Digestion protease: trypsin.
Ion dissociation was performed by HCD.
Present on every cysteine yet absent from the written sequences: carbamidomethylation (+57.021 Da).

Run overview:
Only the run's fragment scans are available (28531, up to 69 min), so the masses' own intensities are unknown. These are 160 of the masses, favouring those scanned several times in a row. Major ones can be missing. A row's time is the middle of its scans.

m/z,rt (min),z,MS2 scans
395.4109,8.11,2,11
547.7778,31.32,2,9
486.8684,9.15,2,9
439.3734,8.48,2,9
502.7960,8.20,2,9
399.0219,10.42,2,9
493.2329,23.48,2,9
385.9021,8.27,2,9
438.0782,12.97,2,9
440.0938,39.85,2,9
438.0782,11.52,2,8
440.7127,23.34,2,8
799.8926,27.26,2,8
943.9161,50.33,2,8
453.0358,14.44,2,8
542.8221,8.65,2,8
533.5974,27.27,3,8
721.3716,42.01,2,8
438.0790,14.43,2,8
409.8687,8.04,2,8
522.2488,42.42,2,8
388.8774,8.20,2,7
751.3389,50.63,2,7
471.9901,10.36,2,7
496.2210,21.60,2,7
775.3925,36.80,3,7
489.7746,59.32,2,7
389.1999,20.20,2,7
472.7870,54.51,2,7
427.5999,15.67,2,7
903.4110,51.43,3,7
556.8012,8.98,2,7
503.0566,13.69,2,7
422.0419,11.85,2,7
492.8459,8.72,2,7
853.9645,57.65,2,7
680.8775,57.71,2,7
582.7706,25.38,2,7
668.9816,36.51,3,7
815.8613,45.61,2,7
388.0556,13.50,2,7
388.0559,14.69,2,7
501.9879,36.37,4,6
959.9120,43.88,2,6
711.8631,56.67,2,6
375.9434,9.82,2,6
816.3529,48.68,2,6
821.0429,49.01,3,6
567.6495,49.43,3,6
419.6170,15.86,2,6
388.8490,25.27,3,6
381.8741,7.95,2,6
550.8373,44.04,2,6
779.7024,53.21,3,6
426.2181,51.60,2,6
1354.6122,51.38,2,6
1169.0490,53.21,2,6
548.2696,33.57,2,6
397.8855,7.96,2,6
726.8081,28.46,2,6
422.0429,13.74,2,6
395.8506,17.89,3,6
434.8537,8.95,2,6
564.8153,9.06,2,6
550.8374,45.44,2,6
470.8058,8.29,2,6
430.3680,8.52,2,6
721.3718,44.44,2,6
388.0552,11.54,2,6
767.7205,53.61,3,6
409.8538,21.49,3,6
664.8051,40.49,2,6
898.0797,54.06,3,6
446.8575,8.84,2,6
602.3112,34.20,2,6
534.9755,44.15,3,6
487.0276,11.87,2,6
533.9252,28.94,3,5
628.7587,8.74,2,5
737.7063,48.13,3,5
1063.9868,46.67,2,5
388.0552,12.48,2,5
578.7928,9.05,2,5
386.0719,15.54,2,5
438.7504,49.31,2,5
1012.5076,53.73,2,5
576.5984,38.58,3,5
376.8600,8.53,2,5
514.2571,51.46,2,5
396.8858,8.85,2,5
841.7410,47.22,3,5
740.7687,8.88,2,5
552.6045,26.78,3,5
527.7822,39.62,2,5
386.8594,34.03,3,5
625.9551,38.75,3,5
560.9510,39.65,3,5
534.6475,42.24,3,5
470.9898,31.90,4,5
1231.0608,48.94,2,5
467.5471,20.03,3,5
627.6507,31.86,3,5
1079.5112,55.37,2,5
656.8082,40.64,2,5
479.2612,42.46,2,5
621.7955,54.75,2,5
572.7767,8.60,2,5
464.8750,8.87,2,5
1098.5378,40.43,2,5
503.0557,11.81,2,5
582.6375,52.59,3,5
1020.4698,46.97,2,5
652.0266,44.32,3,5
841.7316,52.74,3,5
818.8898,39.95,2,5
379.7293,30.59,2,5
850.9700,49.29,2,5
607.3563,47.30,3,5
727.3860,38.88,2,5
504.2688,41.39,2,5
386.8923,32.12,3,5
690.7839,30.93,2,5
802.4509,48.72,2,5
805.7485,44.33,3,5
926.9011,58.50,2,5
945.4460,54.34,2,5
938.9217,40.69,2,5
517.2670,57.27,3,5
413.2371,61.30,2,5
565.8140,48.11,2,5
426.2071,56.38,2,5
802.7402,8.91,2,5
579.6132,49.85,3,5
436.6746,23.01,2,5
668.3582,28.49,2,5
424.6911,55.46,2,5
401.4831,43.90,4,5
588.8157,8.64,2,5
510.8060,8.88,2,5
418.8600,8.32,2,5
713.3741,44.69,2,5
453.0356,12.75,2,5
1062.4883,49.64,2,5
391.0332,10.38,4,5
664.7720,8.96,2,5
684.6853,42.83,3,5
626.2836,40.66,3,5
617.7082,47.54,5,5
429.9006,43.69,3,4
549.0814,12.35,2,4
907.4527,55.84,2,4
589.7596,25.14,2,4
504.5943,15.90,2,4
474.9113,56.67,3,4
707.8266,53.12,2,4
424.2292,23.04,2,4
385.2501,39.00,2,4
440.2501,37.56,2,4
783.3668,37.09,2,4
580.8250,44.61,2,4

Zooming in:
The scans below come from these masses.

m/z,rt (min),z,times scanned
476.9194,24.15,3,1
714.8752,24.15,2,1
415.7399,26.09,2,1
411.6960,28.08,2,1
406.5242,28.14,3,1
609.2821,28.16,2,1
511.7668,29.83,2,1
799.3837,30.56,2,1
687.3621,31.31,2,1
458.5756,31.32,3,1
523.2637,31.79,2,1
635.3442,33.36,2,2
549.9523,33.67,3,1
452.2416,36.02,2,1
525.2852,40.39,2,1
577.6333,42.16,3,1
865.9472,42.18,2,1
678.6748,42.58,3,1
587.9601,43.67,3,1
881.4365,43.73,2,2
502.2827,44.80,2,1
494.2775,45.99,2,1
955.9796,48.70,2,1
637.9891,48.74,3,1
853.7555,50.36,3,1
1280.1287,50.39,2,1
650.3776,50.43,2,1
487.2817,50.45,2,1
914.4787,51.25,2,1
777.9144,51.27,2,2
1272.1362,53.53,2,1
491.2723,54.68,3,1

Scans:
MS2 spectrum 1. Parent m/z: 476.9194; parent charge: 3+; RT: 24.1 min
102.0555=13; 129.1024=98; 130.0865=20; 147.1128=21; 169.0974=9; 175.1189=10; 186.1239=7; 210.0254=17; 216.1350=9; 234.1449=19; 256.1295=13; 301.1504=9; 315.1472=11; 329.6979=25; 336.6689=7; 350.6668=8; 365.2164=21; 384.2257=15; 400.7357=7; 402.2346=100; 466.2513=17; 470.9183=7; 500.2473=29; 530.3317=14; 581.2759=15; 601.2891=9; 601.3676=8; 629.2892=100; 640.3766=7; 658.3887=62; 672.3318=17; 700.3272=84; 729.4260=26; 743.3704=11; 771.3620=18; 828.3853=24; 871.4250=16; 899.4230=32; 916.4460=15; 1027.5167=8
Proposed sequence: VRDEEAAGAKPASK - 99%
Annotation: 102.06: imm. E | 129.10: y1-H2O | 130.09: y1-NH3 | 147.11: y1 | 169.10: internal-PA | 216.14: y2-H2O | 234.14: y2 | 256.13: internal-PAS | 315.15: b5 2+ | 329.70: y7 2+ | 350.67: b6 2+ | 365.22: y8 2+ | 384.23: y4-H2O | 400.74: y9 2+ | 402.23: y4 | 470.92: parent-H2O 3+ | 500.25: b4 | 530.33: y5 | 601.37: y6 | 629.29: b5 | 640.38: y7-H2O | 658.39: y7 | 672.33: a6 | 700.33: b6 | 729.43: y8 | 743.37: a7 | 771.36: b7 | 828.39: b8 | 871.43: a9 | 899.42: b9 | 1027.52: b10

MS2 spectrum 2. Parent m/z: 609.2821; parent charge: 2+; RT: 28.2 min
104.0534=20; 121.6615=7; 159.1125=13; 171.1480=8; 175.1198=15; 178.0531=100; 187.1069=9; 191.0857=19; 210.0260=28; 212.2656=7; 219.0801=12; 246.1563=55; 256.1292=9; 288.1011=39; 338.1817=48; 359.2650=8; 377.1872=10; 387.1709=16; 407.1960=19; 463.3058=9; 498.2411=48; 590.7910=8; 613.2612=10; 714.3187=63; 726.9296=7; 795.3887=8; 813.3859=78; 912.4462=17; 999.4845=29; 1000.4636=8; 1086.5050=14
Proposed sequence: MSSVVTDHDAR - 99%
Annotation: 104.05: imm. M | 159.11: internal-SV-CO | 175.12: y1 | 187.11: internal-SV | 191.09: a2 | 219.08: b2 | 246.16: y2 | 288.10: b3-H2O | 387.17: b4-H2O | 407.20: y7 2+ | 498.24: y4 | 613.26: y5 | 714.32: y6 | 813.39: y7 | 912.45: y8 | 999.48: y9 | 1086.51: y10

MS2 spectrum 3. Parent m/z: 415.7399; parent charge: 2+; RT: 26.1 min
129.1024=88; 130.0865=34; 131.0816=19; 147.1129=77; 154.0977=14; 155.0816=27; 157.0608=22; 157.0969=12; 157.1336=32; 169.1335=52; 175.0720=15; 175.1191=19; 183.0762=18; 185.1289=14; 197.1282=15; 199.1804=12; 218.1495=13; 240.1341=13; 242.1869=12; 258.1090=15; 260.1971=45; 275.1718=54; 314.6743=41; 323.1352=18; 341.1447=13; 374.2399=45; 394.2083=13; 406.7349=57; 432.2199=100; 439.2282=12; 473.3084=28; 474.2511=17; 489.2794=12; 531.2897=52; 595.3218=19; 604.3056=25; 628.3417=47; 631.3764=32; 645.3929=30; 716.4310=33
Proposed sequence: QAGTVVGAK - 99%
Annotation: 129.10: y1-H2O | 130.09: y1-NH3 | 147.11: y1 | 183.08: b2-NH3 | 218.15: y2 | 275.17: y3 | 341.14: b4-NH3 | 374.24: y4 | 406.73: parent-H2O 2+ | 439.23: b5-H2O | 473.31: y5 | 595.32: b7-H2O | 631.38: y7

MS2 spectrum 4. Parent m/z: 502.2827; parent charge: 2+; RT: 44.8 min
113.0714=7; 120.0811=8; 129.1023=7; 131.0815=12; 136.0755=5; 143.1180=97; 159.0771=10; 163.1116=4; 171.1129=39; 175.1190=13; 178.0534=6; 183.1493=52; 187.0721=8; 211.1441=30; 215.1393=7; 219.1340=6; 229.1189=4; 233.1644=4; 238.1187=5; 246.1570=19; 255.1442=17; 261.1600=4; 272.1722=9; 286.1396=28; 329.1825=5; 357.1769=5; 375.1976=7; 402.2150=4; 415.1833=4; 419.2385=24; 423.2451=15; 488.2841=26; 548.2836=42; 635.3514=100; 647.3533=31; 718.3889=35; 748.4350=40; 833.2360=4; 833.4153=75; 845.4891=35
Proposed sequence: GTPLFIEAR - 99%
Annotation: 120.08: imm. F | 131.08: a2 | 159.08: b2 | 175.12: y1 | 238.12: b3-H2O | 246.16: y2 | 375.20: y3 | 423.25: y7 2+ | 488.28: y4 | 635.35: y5 | 748.44: y6 | 845.49: y7
Likely interfering peptide: GIDAVEFPR (2+, m/z 502.26): 171.11: b2 | 272.17: y2 | 286.14: b3 | 357.18: b4 | 419.24: y3 | 548.28: y4 | 647.35: y5 | 718.39: y6 | 833.42: y7

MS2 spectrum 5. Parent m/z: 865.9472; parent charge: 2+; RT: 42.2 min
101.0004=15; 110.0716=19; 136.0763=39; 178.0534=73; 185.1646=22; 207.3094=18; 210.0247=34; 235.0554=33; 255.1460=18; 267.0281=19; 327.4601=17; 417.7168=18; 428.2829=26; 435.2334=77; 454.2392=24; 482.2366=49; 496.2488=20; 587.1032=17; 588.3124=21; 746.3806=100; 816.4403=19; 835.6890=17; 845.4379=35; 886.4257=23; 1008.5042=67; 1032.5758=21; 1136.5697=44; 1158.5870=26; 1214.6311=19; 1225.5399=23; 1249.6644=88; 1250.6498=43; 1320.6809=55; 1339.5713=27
Proposed sequence: VSSHALQYVPVDYPR - 99%
Annotation: 110.07: imm. H | 136.08: imm. Y | 255.15: y2-NH3 | 435.23: y3 | 454.24: a5 | 482.24: b5 | 496.25: y8-NH3 2+ | 746.38: y6 | 845.44: y7 | 886.43: b8 | 1008.50: y8 | 1136.57: y9 | 1249.66: y10 | 1320.68: y11

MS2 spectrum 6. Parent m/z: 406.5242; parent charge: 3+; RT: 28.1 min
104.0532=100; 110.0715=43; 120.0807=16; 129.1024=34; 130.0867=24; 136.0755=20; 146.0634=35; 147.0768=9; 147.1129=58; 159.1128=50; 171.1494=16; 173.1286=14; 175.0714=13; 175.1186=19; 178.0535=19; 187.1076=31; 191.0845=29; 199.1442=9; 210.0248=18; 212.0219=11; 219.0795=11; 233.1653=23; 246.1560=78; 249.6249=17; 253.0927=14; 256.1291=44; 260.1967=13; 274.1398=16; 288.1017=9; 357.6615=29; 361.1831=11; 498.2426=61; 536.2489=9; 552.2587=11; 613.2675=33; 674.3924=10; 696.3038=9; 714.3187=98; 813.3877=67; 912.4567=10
Same neutral mass as scan 2, in a different charge state and at about the same time. Recurring here: scan 2's b2, y1, y2, y4, y5, y6, y7 and y8.
Proposed sequence: MSSVVTDHDAR - 99%
Annotation: 104.05: imm. M | 110.07: imm. H | 147.08: internal-SS-CO | 159.11: internal-SV-CO | 171.15: internal-VV-CO | 175.07: internal-SS | 175.12: y1 | 187.11: internal-SV | 191.08: a2 | 199.14: internal-VV | 219.08: b2 | 246.16: y2 | 249.62: y4 2+ | 253.09: internal-DH | 256.13: internal-SSV-H2O | 274.14: internal-SSV | 288.10: b3-H2O | 357.66: y6 2+ | 361.18: y3 | 498.24: y4 | 613.27: y5 | 696.30: y6-H2O | 714.32: y6 | 813.39: y7 | 912.46: y8

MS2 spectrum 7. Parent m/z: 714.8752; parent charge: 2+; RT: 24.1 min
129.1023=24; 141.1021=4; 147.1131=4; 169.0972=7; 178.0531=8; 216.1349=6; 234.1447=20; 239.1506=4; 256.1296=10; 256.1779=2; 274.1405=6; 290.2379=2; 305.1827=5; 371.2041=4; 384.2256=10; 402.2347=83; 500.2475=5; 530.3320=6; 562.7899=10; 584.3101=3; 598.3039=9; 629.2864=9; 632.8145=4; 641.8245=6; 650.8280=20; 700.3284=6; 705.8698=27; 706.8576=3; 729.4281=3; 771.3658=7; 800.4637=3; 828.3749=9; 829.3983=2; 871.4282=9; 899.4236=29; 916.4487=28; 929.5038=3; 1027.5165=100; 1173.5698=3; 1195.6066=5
Same neutral mass as scan 1, in a different charge state and at about the same time. Shared peaks include scan 1's b7, b9, b10, y1, y2, y4, y5 and y8.
Proposed sequence: VRDEEAAGAKPASK - 99%
Annotation: 129.10: y1-H2O | 141.10: internal-PA-CO | 147.11: y1 | 169.10: internal-PA | 216.13: y2-H2O | 234.14: y2 | 239.15: b2-NH3 | 256.13: internal-PAS | 256.18: b2 | 305.18: y3 | 371.20: b3 | 384.23: y4-H2O | 402.23: y4 | 500.25: b4 | 530.33: y5 | 562.79: b11 2+ | 598.30: b12 2+ | 629.29: b5 | 632.81: b13-H2O 2+ | 641.82: b13 2+ | 700.33: b6 | 705.87: parent-H2O 2+ | 729.43: y8 | 771.37: b7 | 800.46: y9 | 871.43: a9 | 899.42: b9 | 929.50: y10 | 1027.52: b10 | 1173.57: y12 | 1195.61: b12

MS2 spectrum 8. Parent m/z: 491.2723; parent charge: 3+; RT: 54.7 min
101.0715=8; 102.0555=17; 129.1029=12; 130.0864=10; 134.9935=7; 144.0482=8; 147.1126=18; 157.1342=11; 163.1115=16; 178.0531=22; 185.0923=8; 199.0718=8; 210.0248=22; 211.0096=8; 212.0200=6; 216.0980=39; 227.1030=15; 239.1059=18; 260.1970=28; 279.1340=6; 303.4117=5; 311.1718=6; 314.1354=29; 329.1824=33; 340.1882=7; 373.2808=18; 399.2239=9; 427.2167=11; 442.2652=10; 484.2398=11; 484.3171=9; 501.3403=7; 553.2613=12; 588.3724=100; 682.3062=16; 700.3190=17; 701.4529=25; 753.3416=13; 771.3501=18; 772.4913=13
Proposed sequence: SPEIGSEAISQLLK - 98%
Annotation: 101.07: imm. Q | 102.06: imm. E | 129.10: y1-H2O | 130.09: y1-NH3 | 147.11: y1 | 185.09: b2 | 216.10: internal-SQ | 227.10: internal-PE | 260.20: y2 | 311.17: internal-ISQ-H2O | 314.14: b3 | 329.18: internal-ISQ | 340.19: internal-PEI | 373.28: y3 | 399.22: a4 | 427.22: b4 | 442.27: y8-H2O 2+ | 484.24: b5 | 484.32: y4-NH3 | 501.34: y4 | 553.26: b6-H2O | 588.37: y5 | 682.31: b7-H2O | 700.32: b7 | 701.45: y6 | 753.34: b8-H2O | 771.35: b8 | 772.49: y7

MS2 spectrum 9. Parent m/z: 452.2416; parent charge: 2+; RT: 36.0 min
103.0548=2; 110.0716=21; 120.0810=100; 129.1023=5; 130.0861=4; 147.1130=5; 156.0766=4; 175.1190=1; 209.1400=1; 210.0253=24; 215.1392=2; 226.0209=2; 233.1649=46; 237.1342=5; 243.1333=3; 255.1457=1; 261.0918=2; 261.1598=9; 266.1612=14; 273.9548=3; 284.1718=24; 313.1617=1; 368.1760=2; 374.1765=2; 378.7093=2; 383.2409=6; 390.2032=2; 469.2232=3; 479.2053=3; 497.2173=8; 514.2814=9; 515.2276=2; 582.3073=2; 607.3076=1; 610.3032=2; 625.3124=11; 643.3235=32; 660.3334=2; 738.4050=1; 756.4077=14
Proposed sequence: FLEMVHK - 99%
Annotation: 110.07: imm. H | 120.08: imm. F | 129.10: y1-H2O | 130.09: y1-NH3 | 147.11: y1 | 209.14: internal-VH-CO | 215.14: internal-LE-CO | 233.16: a2 | 237.13: internal-VH | 243.13: internal-LE | 261.09: internal-EM | 261.16: b2 | 266.16: y2-H2O | 284.17: y2 | 313.16: y5-H2O 2+ | 368.18: internal-MVH | 374.18: internal-LEM | 378.71: y6 2+ | 383.24: y3 | 390.20: b3 | 497.22: internal-EMVH | 514.28: y4 | 625.31: y5-H2O | 643.32: y5 | 756.41: y6

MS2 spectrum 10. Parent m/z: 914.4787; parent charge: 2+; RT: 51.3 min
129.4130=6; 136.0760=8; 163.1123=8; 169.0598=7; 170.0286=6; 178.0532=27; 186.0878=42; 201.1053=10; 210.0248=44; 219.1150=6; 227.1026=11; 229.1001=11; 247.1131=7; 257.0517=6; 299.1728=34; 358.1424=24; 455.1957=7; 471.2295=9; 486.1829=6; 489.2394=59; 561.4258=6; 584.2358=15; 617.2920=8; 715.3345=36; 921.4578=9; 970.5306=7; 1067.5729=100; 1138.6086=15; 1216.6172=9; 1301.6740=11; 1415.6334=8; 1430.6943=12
Proposed sequence: GQLVEYAPPEQLLQDK - 90%
Annotation: 136.08: imm. Y | 169.06: b2-NH3 | 186.09: b2 | 227.10: internal-PE | 299.17: b3 | 970.53: y8 | 1067.57: y9 | 1138.61: y10 | 1301.67: y11

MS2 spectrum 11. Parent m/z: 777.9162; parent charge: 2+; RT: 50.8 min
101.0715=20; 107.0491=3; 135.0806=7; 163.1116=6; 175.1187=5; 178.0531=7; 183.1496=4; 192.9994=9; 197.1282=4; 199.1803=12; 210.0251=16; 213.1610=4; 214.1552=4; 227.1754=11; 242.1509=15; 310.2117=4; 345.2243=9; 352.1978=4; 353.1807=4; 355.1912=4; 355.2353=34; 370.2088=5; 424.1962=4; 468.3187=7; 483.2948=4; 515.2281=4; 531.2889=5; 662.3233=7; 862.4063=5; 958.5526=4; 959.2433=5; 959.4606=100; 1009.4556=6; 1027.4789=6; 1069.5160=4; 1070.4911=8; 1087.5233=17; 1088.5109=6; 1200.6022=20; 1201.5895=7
Proposed sequence: LLQLQPAEMADVAR - 99%
Annotation: 101.07: imm. Q | 175.12: y1 | 199.18: a2 | 214.16: internal-LQ-CO | 227.18: b2 | 242.15: internal-LQ | 345.22: y3 | 355.24: b3 | 370.21: internal-QLQ | 468.32: b4 | 483.29: internal-LQLQ | 531.29: y5 | 662.32: y6 | 862.41: y8 | 959.46: y9 | 1069.52: y10-H2O | 1070.49: y10-NH3 | 1087.52: y10 | 1200.60: y11

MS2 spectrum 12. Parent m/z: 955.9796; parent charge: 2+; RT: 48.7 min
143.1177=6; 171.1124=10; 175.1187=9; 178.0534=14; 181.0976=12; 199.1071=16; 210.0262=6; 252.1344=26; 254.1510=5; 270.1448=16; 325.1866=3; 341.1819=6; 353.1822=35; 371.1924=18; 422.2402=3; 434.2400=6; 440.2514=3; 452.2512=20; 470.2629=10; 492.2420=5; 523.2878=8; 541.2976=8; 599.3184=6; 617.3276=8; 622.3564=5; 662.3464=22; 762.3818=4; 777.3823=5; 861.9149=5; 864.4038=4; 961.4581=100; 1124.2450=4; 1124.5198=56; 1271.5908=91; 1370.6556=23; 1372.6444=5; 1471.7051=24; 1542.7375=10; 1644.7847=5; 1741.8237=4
Proposed sequence: AVPTATVFYPSDAVSTER - 99%
Annotation: 143.12: a2 | 171.11: b2 | 175.12: y1 | 181.10: internal-PT-H2O | 199.11: internal-PT | 252.13: internal-PTA-H2O | 270.14: internal-PTA | 371.19: internal-PTAT | 422.24: b5-H2O | 440.25: b5 | 470.26: internal-PTATV | 492.24: y4 | 523.29: b6-H2O | 541.30: b6 | 617.33: internal-PTATVF | 622.36: b7-H2O | 662.35: y6 | 861.91: y16-H2O 2+ | 864.40: y8 | 961.46: y9 | 1124.52: y10 | 1271.59: y11 | 1370.66: y12 | 1471.71: y13 | 1542.74: y14

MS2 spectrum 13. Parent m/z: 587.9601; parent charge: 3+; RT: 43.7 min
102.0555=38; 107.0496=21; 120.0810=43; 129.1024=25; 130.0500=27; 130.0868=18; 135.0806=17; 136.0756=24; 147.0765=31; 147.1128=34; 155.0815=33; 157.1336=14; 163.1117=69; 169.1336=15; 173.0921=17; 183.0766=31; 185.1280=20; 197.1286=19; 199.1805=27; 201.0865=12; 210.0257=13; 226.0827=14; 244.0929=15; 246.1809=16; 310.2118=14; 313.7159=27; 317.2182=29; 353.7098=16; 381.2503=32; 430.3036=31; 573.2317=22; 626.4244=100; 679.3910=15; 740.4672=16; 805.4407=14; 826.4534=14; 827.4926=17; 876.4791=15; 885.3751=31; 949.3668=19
Proposed sequence: EAENFETNSNPVIAVK - 99%
Annotation: 102.06: a1 | 120.08: imm. F | 129.10: y1-H2O | 130.09: y1-NH3 | 147.11: y1 | 157.13: internal-IA-CO | 169.13: internal-PV-CO | 173.09: a2 | 183.08: b2-H2O | 185.13: internal-IA | 197.13: internal-PV | 201.09: b2 | 226.08: internal-EN-H2O | 244.09: internal-EN | 246.18: y2 | 310.21: internal-PVI | 313.72: y6 2+ | 317.22: y3 | 381.25: internal-PVIA | 430.30: y4 | 573.23: b5-H2O | 626.42: y6 | 740.47: y7 | 827.49: y8

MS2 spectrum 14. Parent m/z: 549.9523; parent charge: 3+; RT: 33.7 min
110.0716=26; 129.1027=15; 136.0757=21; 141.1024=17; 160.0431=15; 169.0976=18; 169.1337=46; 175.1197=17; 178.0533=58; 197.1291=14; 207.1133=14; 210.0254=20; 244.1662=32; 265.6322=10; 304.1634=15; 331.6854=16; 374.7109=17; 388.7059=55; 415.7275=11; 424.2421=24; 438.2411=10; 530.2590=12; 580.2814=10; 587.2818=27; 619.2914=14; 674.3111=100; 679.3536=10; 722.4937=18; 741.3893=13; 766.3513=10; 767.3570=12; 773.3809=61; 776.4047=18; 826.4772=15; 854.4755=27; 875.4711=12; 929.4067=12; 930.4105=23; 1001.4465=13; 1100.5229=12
Proposed sequence: PVTIHNNVVSGPEER - 99%
Annotation: 110.07: imm. H | 169.13: a2 | 175.12: y1 | 197.13: b2 | 265.63: y4 2+ | 304.16: y2 | 331.69: b6 2+ | 388.71: b7 2+ | 438.24: b8 2+ | 530.26: y4 | 587.28: y5 | 619.29: y11 2+ | 674.31: y6 | 773.38: y7 | 776.40: b7 | 875.47: b8 | 1100.52: y10

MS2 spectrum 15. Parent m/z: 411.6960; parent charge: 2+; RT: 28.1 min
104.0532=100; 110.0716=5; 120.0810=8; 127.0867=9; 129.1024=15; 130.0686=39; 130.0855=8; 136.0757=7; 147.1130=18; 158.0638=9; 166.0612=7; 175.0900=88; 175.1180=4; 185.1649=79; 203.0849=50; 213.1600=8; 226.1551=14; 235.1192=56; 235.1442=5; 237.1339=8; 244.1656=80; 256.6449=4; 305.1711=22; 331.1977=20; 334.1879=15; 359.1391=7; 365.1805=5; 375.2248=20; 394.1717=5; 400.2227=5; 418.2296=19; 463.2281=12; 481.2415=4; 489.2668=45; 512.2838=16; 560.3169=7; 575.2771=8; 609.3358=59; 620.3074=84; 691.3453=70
Proposed sequence: MAMASSPK - 99%
Annotation: 104.05: imm. M | 129.10: y1-H2O | 130.09: y1-NH3 | 147.11: y1 | 175.09: a2 | 203.08: b2 | 226.16: y2-H2O | 244.17: y2 | 331.20: y3 | 400.22: y4-H2O | 418.23: y4 | 489.27: y5 | 620.31: y6 | 691.35: y7

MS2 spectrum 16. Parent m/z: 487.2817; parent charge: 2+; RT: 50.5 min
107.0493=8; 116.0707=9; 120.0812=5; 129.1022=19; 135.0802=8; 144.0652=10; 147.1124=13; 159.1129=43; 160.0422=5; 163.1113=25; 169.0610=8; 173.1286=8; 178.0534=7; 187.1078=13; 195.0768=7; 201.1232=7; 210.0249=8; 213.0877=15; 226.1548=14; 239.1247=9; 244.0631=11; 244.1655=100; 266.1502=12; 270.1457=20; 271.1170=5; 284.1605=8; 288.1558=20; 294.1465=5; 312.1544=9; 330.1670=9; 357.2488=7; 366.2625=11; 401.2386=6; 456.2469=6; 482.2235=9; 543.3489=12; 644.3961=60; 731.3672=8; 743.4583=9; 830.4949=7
Proposed sequence: (ac)-TSVTSVIPK - 99%
Annotation: 116.07: a1 | 129.10: y1-H2O | 144.07: b1 | 147.11: y1 | 159.11: internal-SV-CO | 173.13: internal-VT-CO | 187.11: internal-SV | 201.12: internal-VT | 213.09: b2-H2O | 226.15: y2-H2O | 244.17: y2 | 270.15: internal-SVT-H2O | 288.16: internal-SVT | 312.15: b3-H2O | 330.17: b3 | 357.25: y3 | 401.24: internal-TSVI | 543.35: y5 | 644.40: y6 | 743.46: y7 | 830.49: y8

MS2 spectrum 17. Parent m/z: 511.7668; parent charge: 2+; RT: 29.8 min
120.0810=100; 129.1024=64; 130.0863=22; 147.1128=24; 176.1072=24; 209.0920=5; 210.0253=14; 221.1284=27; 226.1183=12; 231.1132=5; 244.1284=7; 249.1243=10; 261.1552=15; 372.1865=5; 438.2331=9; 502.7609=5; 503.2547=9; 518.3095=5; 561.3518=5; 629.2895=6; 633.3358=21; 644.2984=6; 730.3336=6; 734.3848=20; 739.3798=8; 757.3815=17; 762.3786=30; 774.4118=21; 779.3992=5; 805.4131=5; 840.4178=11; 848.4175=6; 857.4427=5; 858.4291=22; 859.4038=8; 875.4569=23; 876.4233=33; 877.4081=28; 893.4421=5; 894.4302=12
Proposed sequence: FTLRDENK - 99%
Annotation: 120.08: imm. F | 129.10: y1-H2O | 130.09: y1-NH3 | 147.11: y1 | 221.13: a2 | 231.11: b2-H2O | 244.13: y2-NH3 | 249.12: b2 | 261.16: y2 | 372.19: y3-H2O | 438.23: y7 2+ | 502.76: parent-H2O 2+ | 503.25: parent-NH3 2+ | 518.31: b4 | 633.34: b5 | 644.30: y5-NH3 | 734.38: a6 | 757.38: y6-NH3 | 762.38: b6 | 774.41: y6 | 857.44: y7-H2O | 858.43: y7-NH3 | 875.46: y7 | 876.42: b7

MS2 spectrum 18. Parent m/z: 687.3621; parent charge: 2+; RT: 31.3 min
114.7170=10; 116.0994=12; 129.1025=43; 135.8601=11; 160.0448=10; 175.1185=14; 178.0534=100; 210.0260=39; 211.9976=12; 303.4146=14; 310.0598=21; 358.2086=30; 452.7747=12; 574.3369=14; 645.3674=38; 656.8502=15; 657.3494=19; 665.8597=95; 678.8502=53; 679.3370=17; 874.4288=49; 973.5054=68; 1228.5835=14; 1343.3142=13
Proposed sequence: KDRVNDALNATR at M+1 - 80%; alternatively KDRVN(deam)DALNATR - 5%
A deamidated peptide is hard to tell from a heavier isotope of the unmodified one.
Annotation under the best match: 175.12: y1 | 574.34: y5 | 645.37: y6 | 874.43: y8 | 973.51: y9

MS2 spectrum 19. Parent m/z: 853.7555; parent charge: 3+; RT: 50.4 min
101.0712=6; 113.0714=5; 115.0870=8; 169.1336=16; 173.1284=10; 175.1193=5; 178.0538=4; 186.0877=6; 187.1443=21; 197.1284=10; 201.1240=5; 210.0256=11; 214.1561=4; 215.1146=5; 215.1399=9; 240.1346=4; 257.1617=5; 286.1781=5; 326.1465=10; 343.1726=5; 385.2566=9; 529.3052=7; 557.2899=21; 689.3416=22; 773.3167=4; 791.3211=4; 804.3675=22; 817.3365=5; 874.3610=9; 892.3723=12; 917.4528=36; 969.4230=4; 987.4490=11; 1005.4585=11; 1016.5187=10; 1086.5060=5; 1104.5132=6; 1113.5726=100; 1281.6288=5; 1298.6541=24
Proposed sequence: TIAM(ox)DGTEGLVRGQ(deam)PVLDCGSPIR - 65%; alternatively TIAM(ox)DGTEGLVRGQPVLDCGSPIR at M+1 - 25%
A deamidated peptide is hard to tell from a heavier isotope of the unmodified one.
Annotation under the best match: 175.12: y1 | 187.14: a2 | 197.13: b2-H2O | 215.14: b2 | 286.18: b3 | 343.17: internal-RGQ(deam) | 385.26: y3 | 529.31: y5 | 557.29: y10 2+ | 689.34: y6 | 804.37: y7 | 817.34: b8-H2O | 874.36: b9-H2O | 892.37: b9 | 917.45: y8 | 987.45: b10-H2O | 1005.46: b10 | 1016.52: y9 | 1086.51: b11-H2O | 1113.57: y10 | 1281.63: y12-H2O

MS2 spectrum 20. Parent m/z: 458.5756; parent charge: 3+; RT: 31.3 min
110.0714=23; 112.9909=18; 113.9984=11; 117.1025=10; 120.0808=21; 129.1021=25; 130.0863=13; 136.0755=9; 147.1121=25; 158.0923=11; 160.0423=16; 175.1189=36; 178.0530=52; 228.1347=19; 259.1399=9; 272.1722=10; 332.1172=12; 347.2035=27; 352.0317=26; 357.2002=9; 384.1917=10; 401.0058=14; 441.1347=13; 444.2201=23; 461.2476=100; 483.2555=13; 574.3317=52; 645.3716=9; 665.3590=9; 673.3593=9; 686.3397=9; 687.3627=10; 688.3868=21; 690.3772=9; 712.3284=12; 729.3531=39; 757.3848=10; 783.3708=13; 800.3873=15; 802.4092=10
Proposed sequence: KDR(cit)VNDALNATR - 90%
Annotation: 158.09: y1-NH3 | 175.12: y1 | 228.13: internal-LN | 259.14: y2-NH3 | 347.20: y3 | 384.19: b3-NH3 | 444.22: y4-NH3 | 461.25: y4 | 483.26: b4-NH3 | 574.33: y5 | 645.37: y6 | 687.36: parent 2+ | 712.33: b6-NH3 | 729.35: b6 | 783.37: b7-NH3 | 800.39: b7

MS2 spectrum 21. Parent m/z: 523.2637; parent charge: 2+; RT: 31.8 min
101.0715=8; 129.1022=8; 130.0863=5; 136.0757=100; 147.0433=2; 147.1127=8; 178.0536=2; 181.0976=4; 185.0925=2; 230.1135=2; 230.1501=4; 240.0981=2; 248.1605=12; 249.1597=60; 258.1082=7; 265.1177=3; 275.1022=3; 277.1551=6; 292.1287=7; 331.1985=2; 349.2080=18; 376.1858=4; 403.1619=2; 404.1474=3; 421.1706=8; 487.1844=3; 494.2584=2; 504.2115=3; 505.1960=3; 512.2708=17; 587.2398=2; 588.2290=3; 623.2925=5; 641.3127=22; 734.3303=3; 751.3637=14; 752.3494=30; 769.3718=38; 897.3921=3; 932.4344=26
Proposed sequence: LYQEYTTK - 99%
Annotation: 101.07: imm. Q | 129.10: y1-H2O | 130.09: y1-NH3 | 136.08: imm. Y | 147.11: y1 | 230.11: internal-QE-CO | 230.15: y2-H2O | 240.10: internal-QE-H2O | 248.16: y2 | 249.16: a2 | 258.11: internal-QE | 265.12: internal-YT | 277.16: b2 | 292.13: internal-YQ | 331.20: y3-H2O | 349.21: y3 | 376.19: y6-H2O 2+ | 403.16: internal-YQE-H2O | 421.17: internal-YQE | 494.26: y4-H2O | 512.27: y4 | 641.31: y5 | 751.36: y6-H2O | 752.35: y6-NH3 | 769.37: y6 | 932.43: y7

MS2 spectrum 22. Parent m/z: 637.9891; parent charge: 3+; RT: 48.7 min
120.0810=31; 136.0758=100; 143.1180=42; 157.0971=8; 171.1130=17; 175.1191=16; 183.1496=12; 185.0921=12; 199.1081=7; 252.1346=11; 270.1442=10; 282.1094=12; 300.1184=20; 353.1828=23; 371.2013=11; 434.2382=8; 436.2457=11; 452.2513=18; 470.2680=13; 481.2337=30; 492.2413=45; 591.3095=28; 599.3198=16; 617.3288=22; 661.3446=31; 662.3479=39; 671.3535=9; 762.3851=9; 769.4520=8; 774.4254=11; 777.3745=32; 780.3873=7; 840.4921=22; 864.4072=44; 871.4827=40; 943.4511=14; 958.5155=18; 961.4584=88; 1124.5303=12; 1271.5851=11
Proposed sequence: AVPTATVFYPSDAVSTER at M+1 - 98%
Annotation: 120.08: imm. F | 136.08: imm. Y | 143.12: a2 | 157.10: internal-PS-CO | 171.11: b2 | 175.12: y1 | 185.09: internal-PS | 199.11: internal-PT | 252.13: internal-PTA-H2O | 270.14: internal-PTA | 282.11: internal-PSD-H2O | 300.12: internal-PSD | 481.23: y9 2+ | 492.24: y4 | 591.31: y5 | 617.33: internal-PTATVF | 662.35: y6 | 777.37: y7 | 864.41: y8 | 943.45: y9-H2O | 961.46: y9 | 1124.53: y10 | 1271.59: y11

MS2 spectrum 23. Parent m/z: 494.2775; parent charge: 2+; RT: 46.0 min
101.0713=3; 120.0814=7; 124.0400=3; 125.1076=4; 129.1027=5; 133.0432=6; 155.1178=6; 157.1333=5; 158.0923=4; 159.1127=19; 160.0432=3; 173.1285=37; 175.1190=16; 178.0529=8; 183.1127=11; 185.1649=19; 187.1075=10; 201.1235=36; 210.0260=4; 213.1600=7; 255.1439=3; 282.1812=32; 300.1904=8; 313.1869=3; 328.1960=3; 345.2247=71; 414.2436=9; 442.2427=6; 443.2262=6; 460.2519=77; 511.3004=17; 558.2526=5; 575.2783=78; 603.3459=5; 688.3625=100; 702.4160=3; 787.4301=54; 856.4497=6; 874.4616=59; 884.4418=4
Proposed sequence: LSVLDN(deam)GIR - 99%
Annotation: 158.09: y1-NH3 | 159.11: internal-SV-CO | 173.13: a2 | 175.12: y1 | 183.11: b2-H2O | 185.16: internal-VL-CO | 187.11: internal-SV | 201.12: b2 | 213.16: internal-VL | 282.18: b3-H2O | 300.19: b3 | 328.20: y3-NH3 | 345.22: y3 | 442.24: y4-H2O | 443.23: y4-NH3 | 460.25: y4 | 558.25: y5-NH3 | 575.28: y5 | 688.36: y6 | 787.43: y7 | 856.45: y8-H2O | 874.46: y8

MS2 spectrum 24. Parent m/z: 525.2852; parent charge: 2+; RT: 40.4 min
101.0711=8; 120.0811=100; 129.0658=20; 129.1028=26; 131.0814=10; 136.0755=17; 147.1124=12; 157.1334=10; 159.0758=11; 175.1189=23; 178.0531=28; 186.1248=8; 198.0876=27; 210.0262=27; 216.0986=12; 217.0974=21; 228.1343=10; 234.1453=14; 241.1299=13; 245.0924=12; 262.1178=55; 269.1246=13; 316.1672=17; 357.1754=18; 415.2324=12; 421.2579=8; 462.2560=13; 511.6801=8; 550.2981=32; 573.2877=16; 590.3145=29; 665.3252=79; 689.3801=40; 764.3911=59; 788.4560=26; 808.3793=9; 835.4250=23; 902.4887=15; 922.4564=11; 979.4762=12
Proposed sequence: FNVVQEVSK - 99%
Annotation: 101.07: imm. Q | 120.08: imm. F | 129.10: y1-H2O | 147.11: y1 | 234.15: y2 | 245.09: b2-NH3 | 262.12: b2 | 357.18: internal-VQE | 462.26: y4 | 573.29: y5-NH3 | 590.31: y5 | 689.38: y6 | 788.46: y7 | 902.49: y8

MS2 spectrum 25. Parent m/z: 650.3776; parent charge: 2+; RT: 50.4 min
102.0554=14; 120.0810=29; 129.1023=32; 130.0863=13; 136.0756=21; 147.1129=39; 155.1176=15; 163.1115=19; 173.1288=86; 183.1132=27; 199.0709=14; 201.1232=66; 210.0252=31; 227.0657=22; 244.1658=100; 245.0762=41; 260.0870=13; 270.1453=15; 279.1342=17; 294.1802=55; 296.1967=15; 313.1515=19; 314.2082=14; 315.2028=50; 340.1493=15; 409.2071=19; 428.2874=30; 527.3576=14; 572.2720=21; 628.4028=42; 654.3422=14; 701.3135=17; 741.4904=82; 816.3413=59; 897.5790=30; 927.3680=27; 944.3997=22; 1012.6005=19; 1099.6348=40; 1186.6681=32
Proposed sequence: LSSDGVLTVIAPK - 99%
Annotation: 129.10: y1-H2O | 130.09: y1-NH3 | 147.11: y1 | 173.13: a2 | 183.11: b2-H2O | 201.12: b2 | 244.17: y2 | 260.09: internal-SDG | 270.15: b3-H2O | 296.20: internal-VLT-H2O | 314.21: internal-VLT | 315.20: y3 | 428.29: y4 | 527.36: y5 | 628.40: y6 | 654.34: b7-H2O | 741.49: y7 | 897.58: y9 | 1012.60: y10 | 1099.63: y11 | 1186.67: y12

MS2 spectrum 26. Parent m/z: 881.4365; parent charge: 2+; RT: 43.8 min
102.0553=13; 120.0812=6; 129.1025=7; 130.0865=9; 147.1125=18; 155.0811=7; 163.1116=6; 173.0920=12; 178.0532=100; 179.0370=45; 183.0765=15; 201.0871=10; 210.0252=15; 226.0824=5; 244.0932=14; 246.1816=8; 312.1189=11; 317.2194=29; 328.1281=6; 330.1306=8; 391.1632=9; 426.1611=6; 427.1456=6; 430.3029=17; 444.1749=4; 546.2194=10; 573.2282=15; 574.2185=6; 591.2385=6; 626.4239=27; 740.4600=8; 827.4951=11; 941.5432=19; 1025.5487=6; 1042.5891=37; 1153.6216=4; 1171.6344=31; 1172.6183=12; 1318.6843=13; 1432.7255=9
Same neutral mass as scan 13, at another charge and at about the same time. Recurring here: that scan's b2, y1, y2, y3, y4, y6, y7 and y8.
Proposed sequence: EAENFETNSNPVIAVK - 99%
Annotation: 102.06: a1 | 120.08: imm. F | 129.10: y1-H2O | 130.09: y1-NH3 | 147.11: y1 | 173.09: a2 | 183.08: b2-H2O | 201.09: b2 | 226.08: internal-EN-H2O | 244.09: internal-EN | 246.18: y2 | 312.12: b3-H2O | 317.22: y3 | 330.13: b3 | 391.16: internal-ENF | 426.16: b4-H2O | 427.15: b4-NH3 | 430.30: y4 | 444.17: b4 | 573.23: b5-H2O | 574.22: b5-NH3 | 591.24: b5 | 626.42: y6 | 740.46: y7 | 827.50: y8 | 941.54: y9 | 1025.55: y10-NH3 | 1042.59: y10 | 1153.62: y11-H2O | 1171.63: y11 | 1318.68: y12 | 1432.73: y13

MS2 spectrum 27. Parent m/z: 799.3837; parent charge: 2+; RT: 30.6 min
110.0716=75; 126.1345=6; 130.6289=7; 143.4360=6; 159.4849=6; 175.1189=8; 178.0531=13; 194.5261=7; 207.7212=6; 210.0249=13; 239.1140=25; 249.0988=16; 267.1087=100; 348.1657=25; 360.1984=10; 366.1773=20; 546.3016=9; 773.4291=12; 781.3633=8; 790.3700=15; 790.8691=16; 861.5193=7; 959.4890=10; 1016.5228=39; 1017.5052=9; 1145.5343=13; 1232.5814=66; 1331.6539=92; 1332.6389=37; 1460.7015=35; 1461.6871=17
Proposed sequence: HEVSEGGENLSVGQR - 99%
Annotation: 110.07: imm. H | 175.12: y1 | 239.11: a2 | 249.10: b2-H2O | 267.11: b2 | 348.17: b3-H2O | 360.20: y3 | 366.18: b3 | 546.30: y5 | 773.43: y7 | 790.37: parent-H2O 2+ | 790.87: parent-NH3 2+ | 959.49: y9 | 1016.52: y10 | 1232.58: y12 | 1331.65: y13 | 1460.70: y14

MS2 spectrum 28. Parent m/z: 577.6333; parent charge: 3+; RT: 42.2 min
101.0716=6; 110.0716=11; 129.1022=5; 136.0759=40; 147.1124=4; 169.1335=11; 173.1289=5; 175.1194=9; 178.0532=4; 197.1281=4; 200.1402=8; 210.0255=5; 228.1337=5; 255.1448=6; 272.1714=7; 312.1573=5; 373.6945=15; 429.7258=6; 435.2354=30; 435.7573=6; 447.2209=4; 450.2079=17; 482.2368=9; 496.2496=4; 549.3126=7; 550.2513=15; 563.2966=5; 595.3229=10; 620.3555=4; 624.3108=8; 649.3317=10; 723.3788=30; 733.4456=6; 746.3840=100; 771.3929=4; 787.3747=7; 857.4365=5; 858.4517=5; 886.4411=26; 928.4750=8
The same neutral mass as scan 5, at another charge and at about the same time. Recurring here: that scan's b5, b8, y3 and y6.
Proposed sequence: VSSHALQYVPVDYPR - 99%
Annotation: 101.07: imm. Q | 110.07: imm. H | 136.08: imm. Y | 169.13: internal-VP-CO | 175.12: y1 | 197.13: internal-VP | 255.14: y2-NH3 | 272.17: y2 | 312.16: internal-PVD | 373.69: y6 2+ | 435.24: y3 | 482.24: b5 | 496.25: y8-NH3 2+ | 595.32: b6 | 649.33: y5 | 723.38: b7 | 746.38: y6 | 858.45: a8 | 886.44: b8

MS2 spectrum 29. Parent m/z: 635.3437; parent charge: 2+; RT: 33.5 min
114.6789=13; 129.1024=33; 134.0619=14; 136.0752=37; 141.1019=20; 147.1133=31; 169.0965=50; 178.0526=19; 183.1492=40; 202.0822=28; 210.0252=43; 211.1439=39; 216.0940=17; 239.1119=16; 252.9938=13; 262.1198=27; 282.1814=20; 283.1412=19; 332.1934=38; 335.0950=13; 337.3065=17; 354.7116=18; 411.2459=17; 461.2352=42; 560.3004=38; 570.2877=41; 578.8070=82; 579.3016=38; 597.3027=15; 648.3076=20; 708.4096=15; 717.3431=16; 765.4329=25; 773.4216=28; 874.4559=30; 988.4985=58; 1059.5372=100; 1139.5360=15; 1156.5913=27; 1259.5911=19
Proposed sequence: LPANTNVVEGQK - 99%
Annotation: 129.10: y1-H2O | 141.10: internal-PA-CO | 147.11: y1 | 169.10: internal-PA | 183.15: a2 | 211.14: b2 | 282.18: b3 | 283.14: internal-PAN | 332.19: y3 | 461.24: y4 | 560.30: y5 | 570.29: y11-NH3 2+ | 578.81: y11 2+ | 597.30: internal-PANTNV | 773.42: y7 | 874.46: y8 | 988.50: y9 | 1059.54: y10 | 1156.59: y11

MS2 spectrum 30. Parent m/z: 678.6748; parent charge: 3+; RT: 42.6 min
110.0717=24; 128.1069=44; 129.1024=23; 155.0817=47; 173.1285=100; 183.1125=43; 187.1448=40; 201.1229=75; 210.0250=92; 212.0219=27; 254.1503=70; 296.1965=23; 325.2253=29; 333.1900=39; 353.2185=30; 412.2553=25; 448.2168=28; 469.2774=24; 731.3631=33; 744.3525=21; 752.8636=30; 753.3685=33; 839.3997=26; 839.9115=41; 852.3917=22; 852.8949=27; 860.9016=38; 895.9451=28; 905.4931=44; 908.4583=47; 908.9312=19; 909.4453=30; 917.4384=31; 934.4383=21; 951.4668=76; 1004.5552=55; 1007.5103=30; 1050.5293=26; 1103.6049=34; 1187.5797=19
Proposed sequence: VTLSEGPYHVAQFR(cit)DSAR - 40%
Annotation: 110.07: imm. H | 155.08: internal-GP | 173.13: a2 | 183.11: b2-H2O | 201.12: b2 | 296.20: b3-H2O | 333.19: y3 | 448.22: y4 | 744.35: y13-NH3 2+ | 752.86: y13 2+ | 753.37: y13 2+ isotope | 852.39: y15-NH3 2+ | 852.89: y15-NH3 2+ isotope | 860.90: y15 2+ | 908.46: y16-H2O 2+ | 908.93: y16-NH3 2+ | 917.44: y16 2+ | 934.44: y8-NH3 | 951.47: y8 | 1050.53: y9 | 1187.58: y10

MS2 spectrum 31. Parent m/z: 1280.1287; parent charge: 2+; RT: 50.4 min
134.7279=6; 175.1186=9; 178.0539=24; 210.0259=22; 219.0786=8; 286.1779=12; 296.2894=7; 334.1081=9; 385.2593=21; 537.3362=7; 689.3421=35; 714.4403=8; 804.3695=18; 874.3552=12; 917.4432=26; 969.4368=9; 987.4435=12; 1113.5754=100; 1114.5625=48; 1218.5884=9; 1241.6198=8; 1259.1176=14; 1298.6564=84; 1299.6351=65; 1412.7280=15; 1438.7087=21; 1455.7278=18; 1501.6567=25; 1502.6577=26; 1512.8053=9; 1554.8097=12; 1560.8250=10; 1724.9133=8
Proposed sequence: TIAM(ox)DGTEGLVR(cit)GQPVLDCGSPIR - 90%
Annotation: 175.12: y1 | 219.08: internal-AM(ox) | 286.18: b3 | 334.11: internal-AM(ox)D | 385.26: y3 | 689.34: y6 | 804.37: y7 | 874.36: b9-H2O | 917.44: y8 | 987.44: b10-H2O | 1113.58: y10 | 1241.62: y11 | 1298.66: y12 | 1438.71: y13-NH3 | 1455.73: y13 | 1554.81: y14 | 1724.91: y16

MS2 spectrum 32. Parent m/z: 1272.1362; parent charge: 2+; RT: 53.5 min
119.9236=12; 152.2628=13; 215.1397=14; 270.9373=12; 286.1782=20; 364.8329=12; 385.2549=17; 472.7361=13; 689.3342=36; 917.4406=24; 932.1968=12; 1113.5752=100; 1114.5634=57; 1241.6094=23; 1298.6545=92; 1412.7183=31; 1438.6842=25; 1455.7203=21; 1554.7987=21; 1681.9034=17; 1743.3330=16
Proposed sequence: TIAMDGTEGLVRGQPVLDCGSPIR at M+1 - 80%; alternatively TIAMDGTEGLVRGQ(deam)PVLDCGSPIR - 10%
A deamidated peptide is hard to tell from a heavier isotope of the unmodified one.
Annotation under the best match: 215.14: b2 | 286.18: b3 | 385.25: y3 | 689.33: y6 | 917.44: y8 | 1113.58: y10 | 1241.61: y11 | 1298.65: y12

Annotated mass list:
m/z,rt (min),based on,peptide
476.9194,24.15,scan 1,VRDEEAAGAKPASK
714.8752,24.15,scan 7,VRDEEAAGAKPASK
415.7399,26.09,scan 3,QAGTVVGAK
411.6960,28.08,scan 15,MAMASSPK
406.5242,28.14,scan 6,MSSVVTDHDAR
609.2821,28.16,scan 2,MSSVVTDHDAR
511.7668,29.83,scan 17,FTLRDENK
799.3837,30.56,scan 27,HEVSEGGENLSVGQR
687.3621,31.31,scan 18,KDRVNDALNATR at M+1 (uncertain)
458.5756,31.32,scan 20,KDR(cit)VNDALNATR
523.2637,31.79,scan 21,LYQEYTTK
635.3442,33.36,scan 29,LPANTNVVEGQK
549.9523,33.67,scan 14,PVTIHNNVVSGPEER
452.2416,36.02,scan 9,FLEMVHK
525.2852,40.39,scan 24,FNVVQEVSK
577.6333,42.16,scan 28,VSSHALQYVPVDYPR
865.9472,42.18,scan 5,VSSHALQYVPVDYPR
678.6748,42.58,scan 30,VTLSEGPYHVAQFR(cit)DSAR (only a guess)
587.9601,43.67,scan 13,EAENFETNSNPVIAVK
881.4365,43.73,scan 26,EAENFETNSNPVIAVK
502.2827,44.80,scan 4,GTPLFIEAR
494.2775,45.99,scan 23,LSVLDN(deam)GIR
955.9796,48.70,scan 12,AVPTATVFYPSDAVSTER
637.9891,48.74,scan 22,AVPTATVFYPSDAVSTER at M+1
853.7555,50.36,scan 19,TIAM(ox)DGTEGLVRGQ(deam)PVLDCGSPIR (uncertain)
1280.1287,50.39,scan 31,TIAM(ox)DGTEGLVR(cit)GQPVLDCGSPIR
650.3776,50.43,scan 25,LSSDGVLTVIAPK
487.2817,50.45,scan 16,(ac)-TSVTSVIPK
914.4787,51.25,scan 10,GQLVEYAPPEQLLQDK
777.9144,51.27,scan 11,LLQLQPAEMADVAR
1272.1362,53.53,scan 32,TIAMDGTEGLVRGQPVLDCGSPIR at M+1 (uncertain)
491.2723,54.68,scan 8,SPEIGSEAISQLLK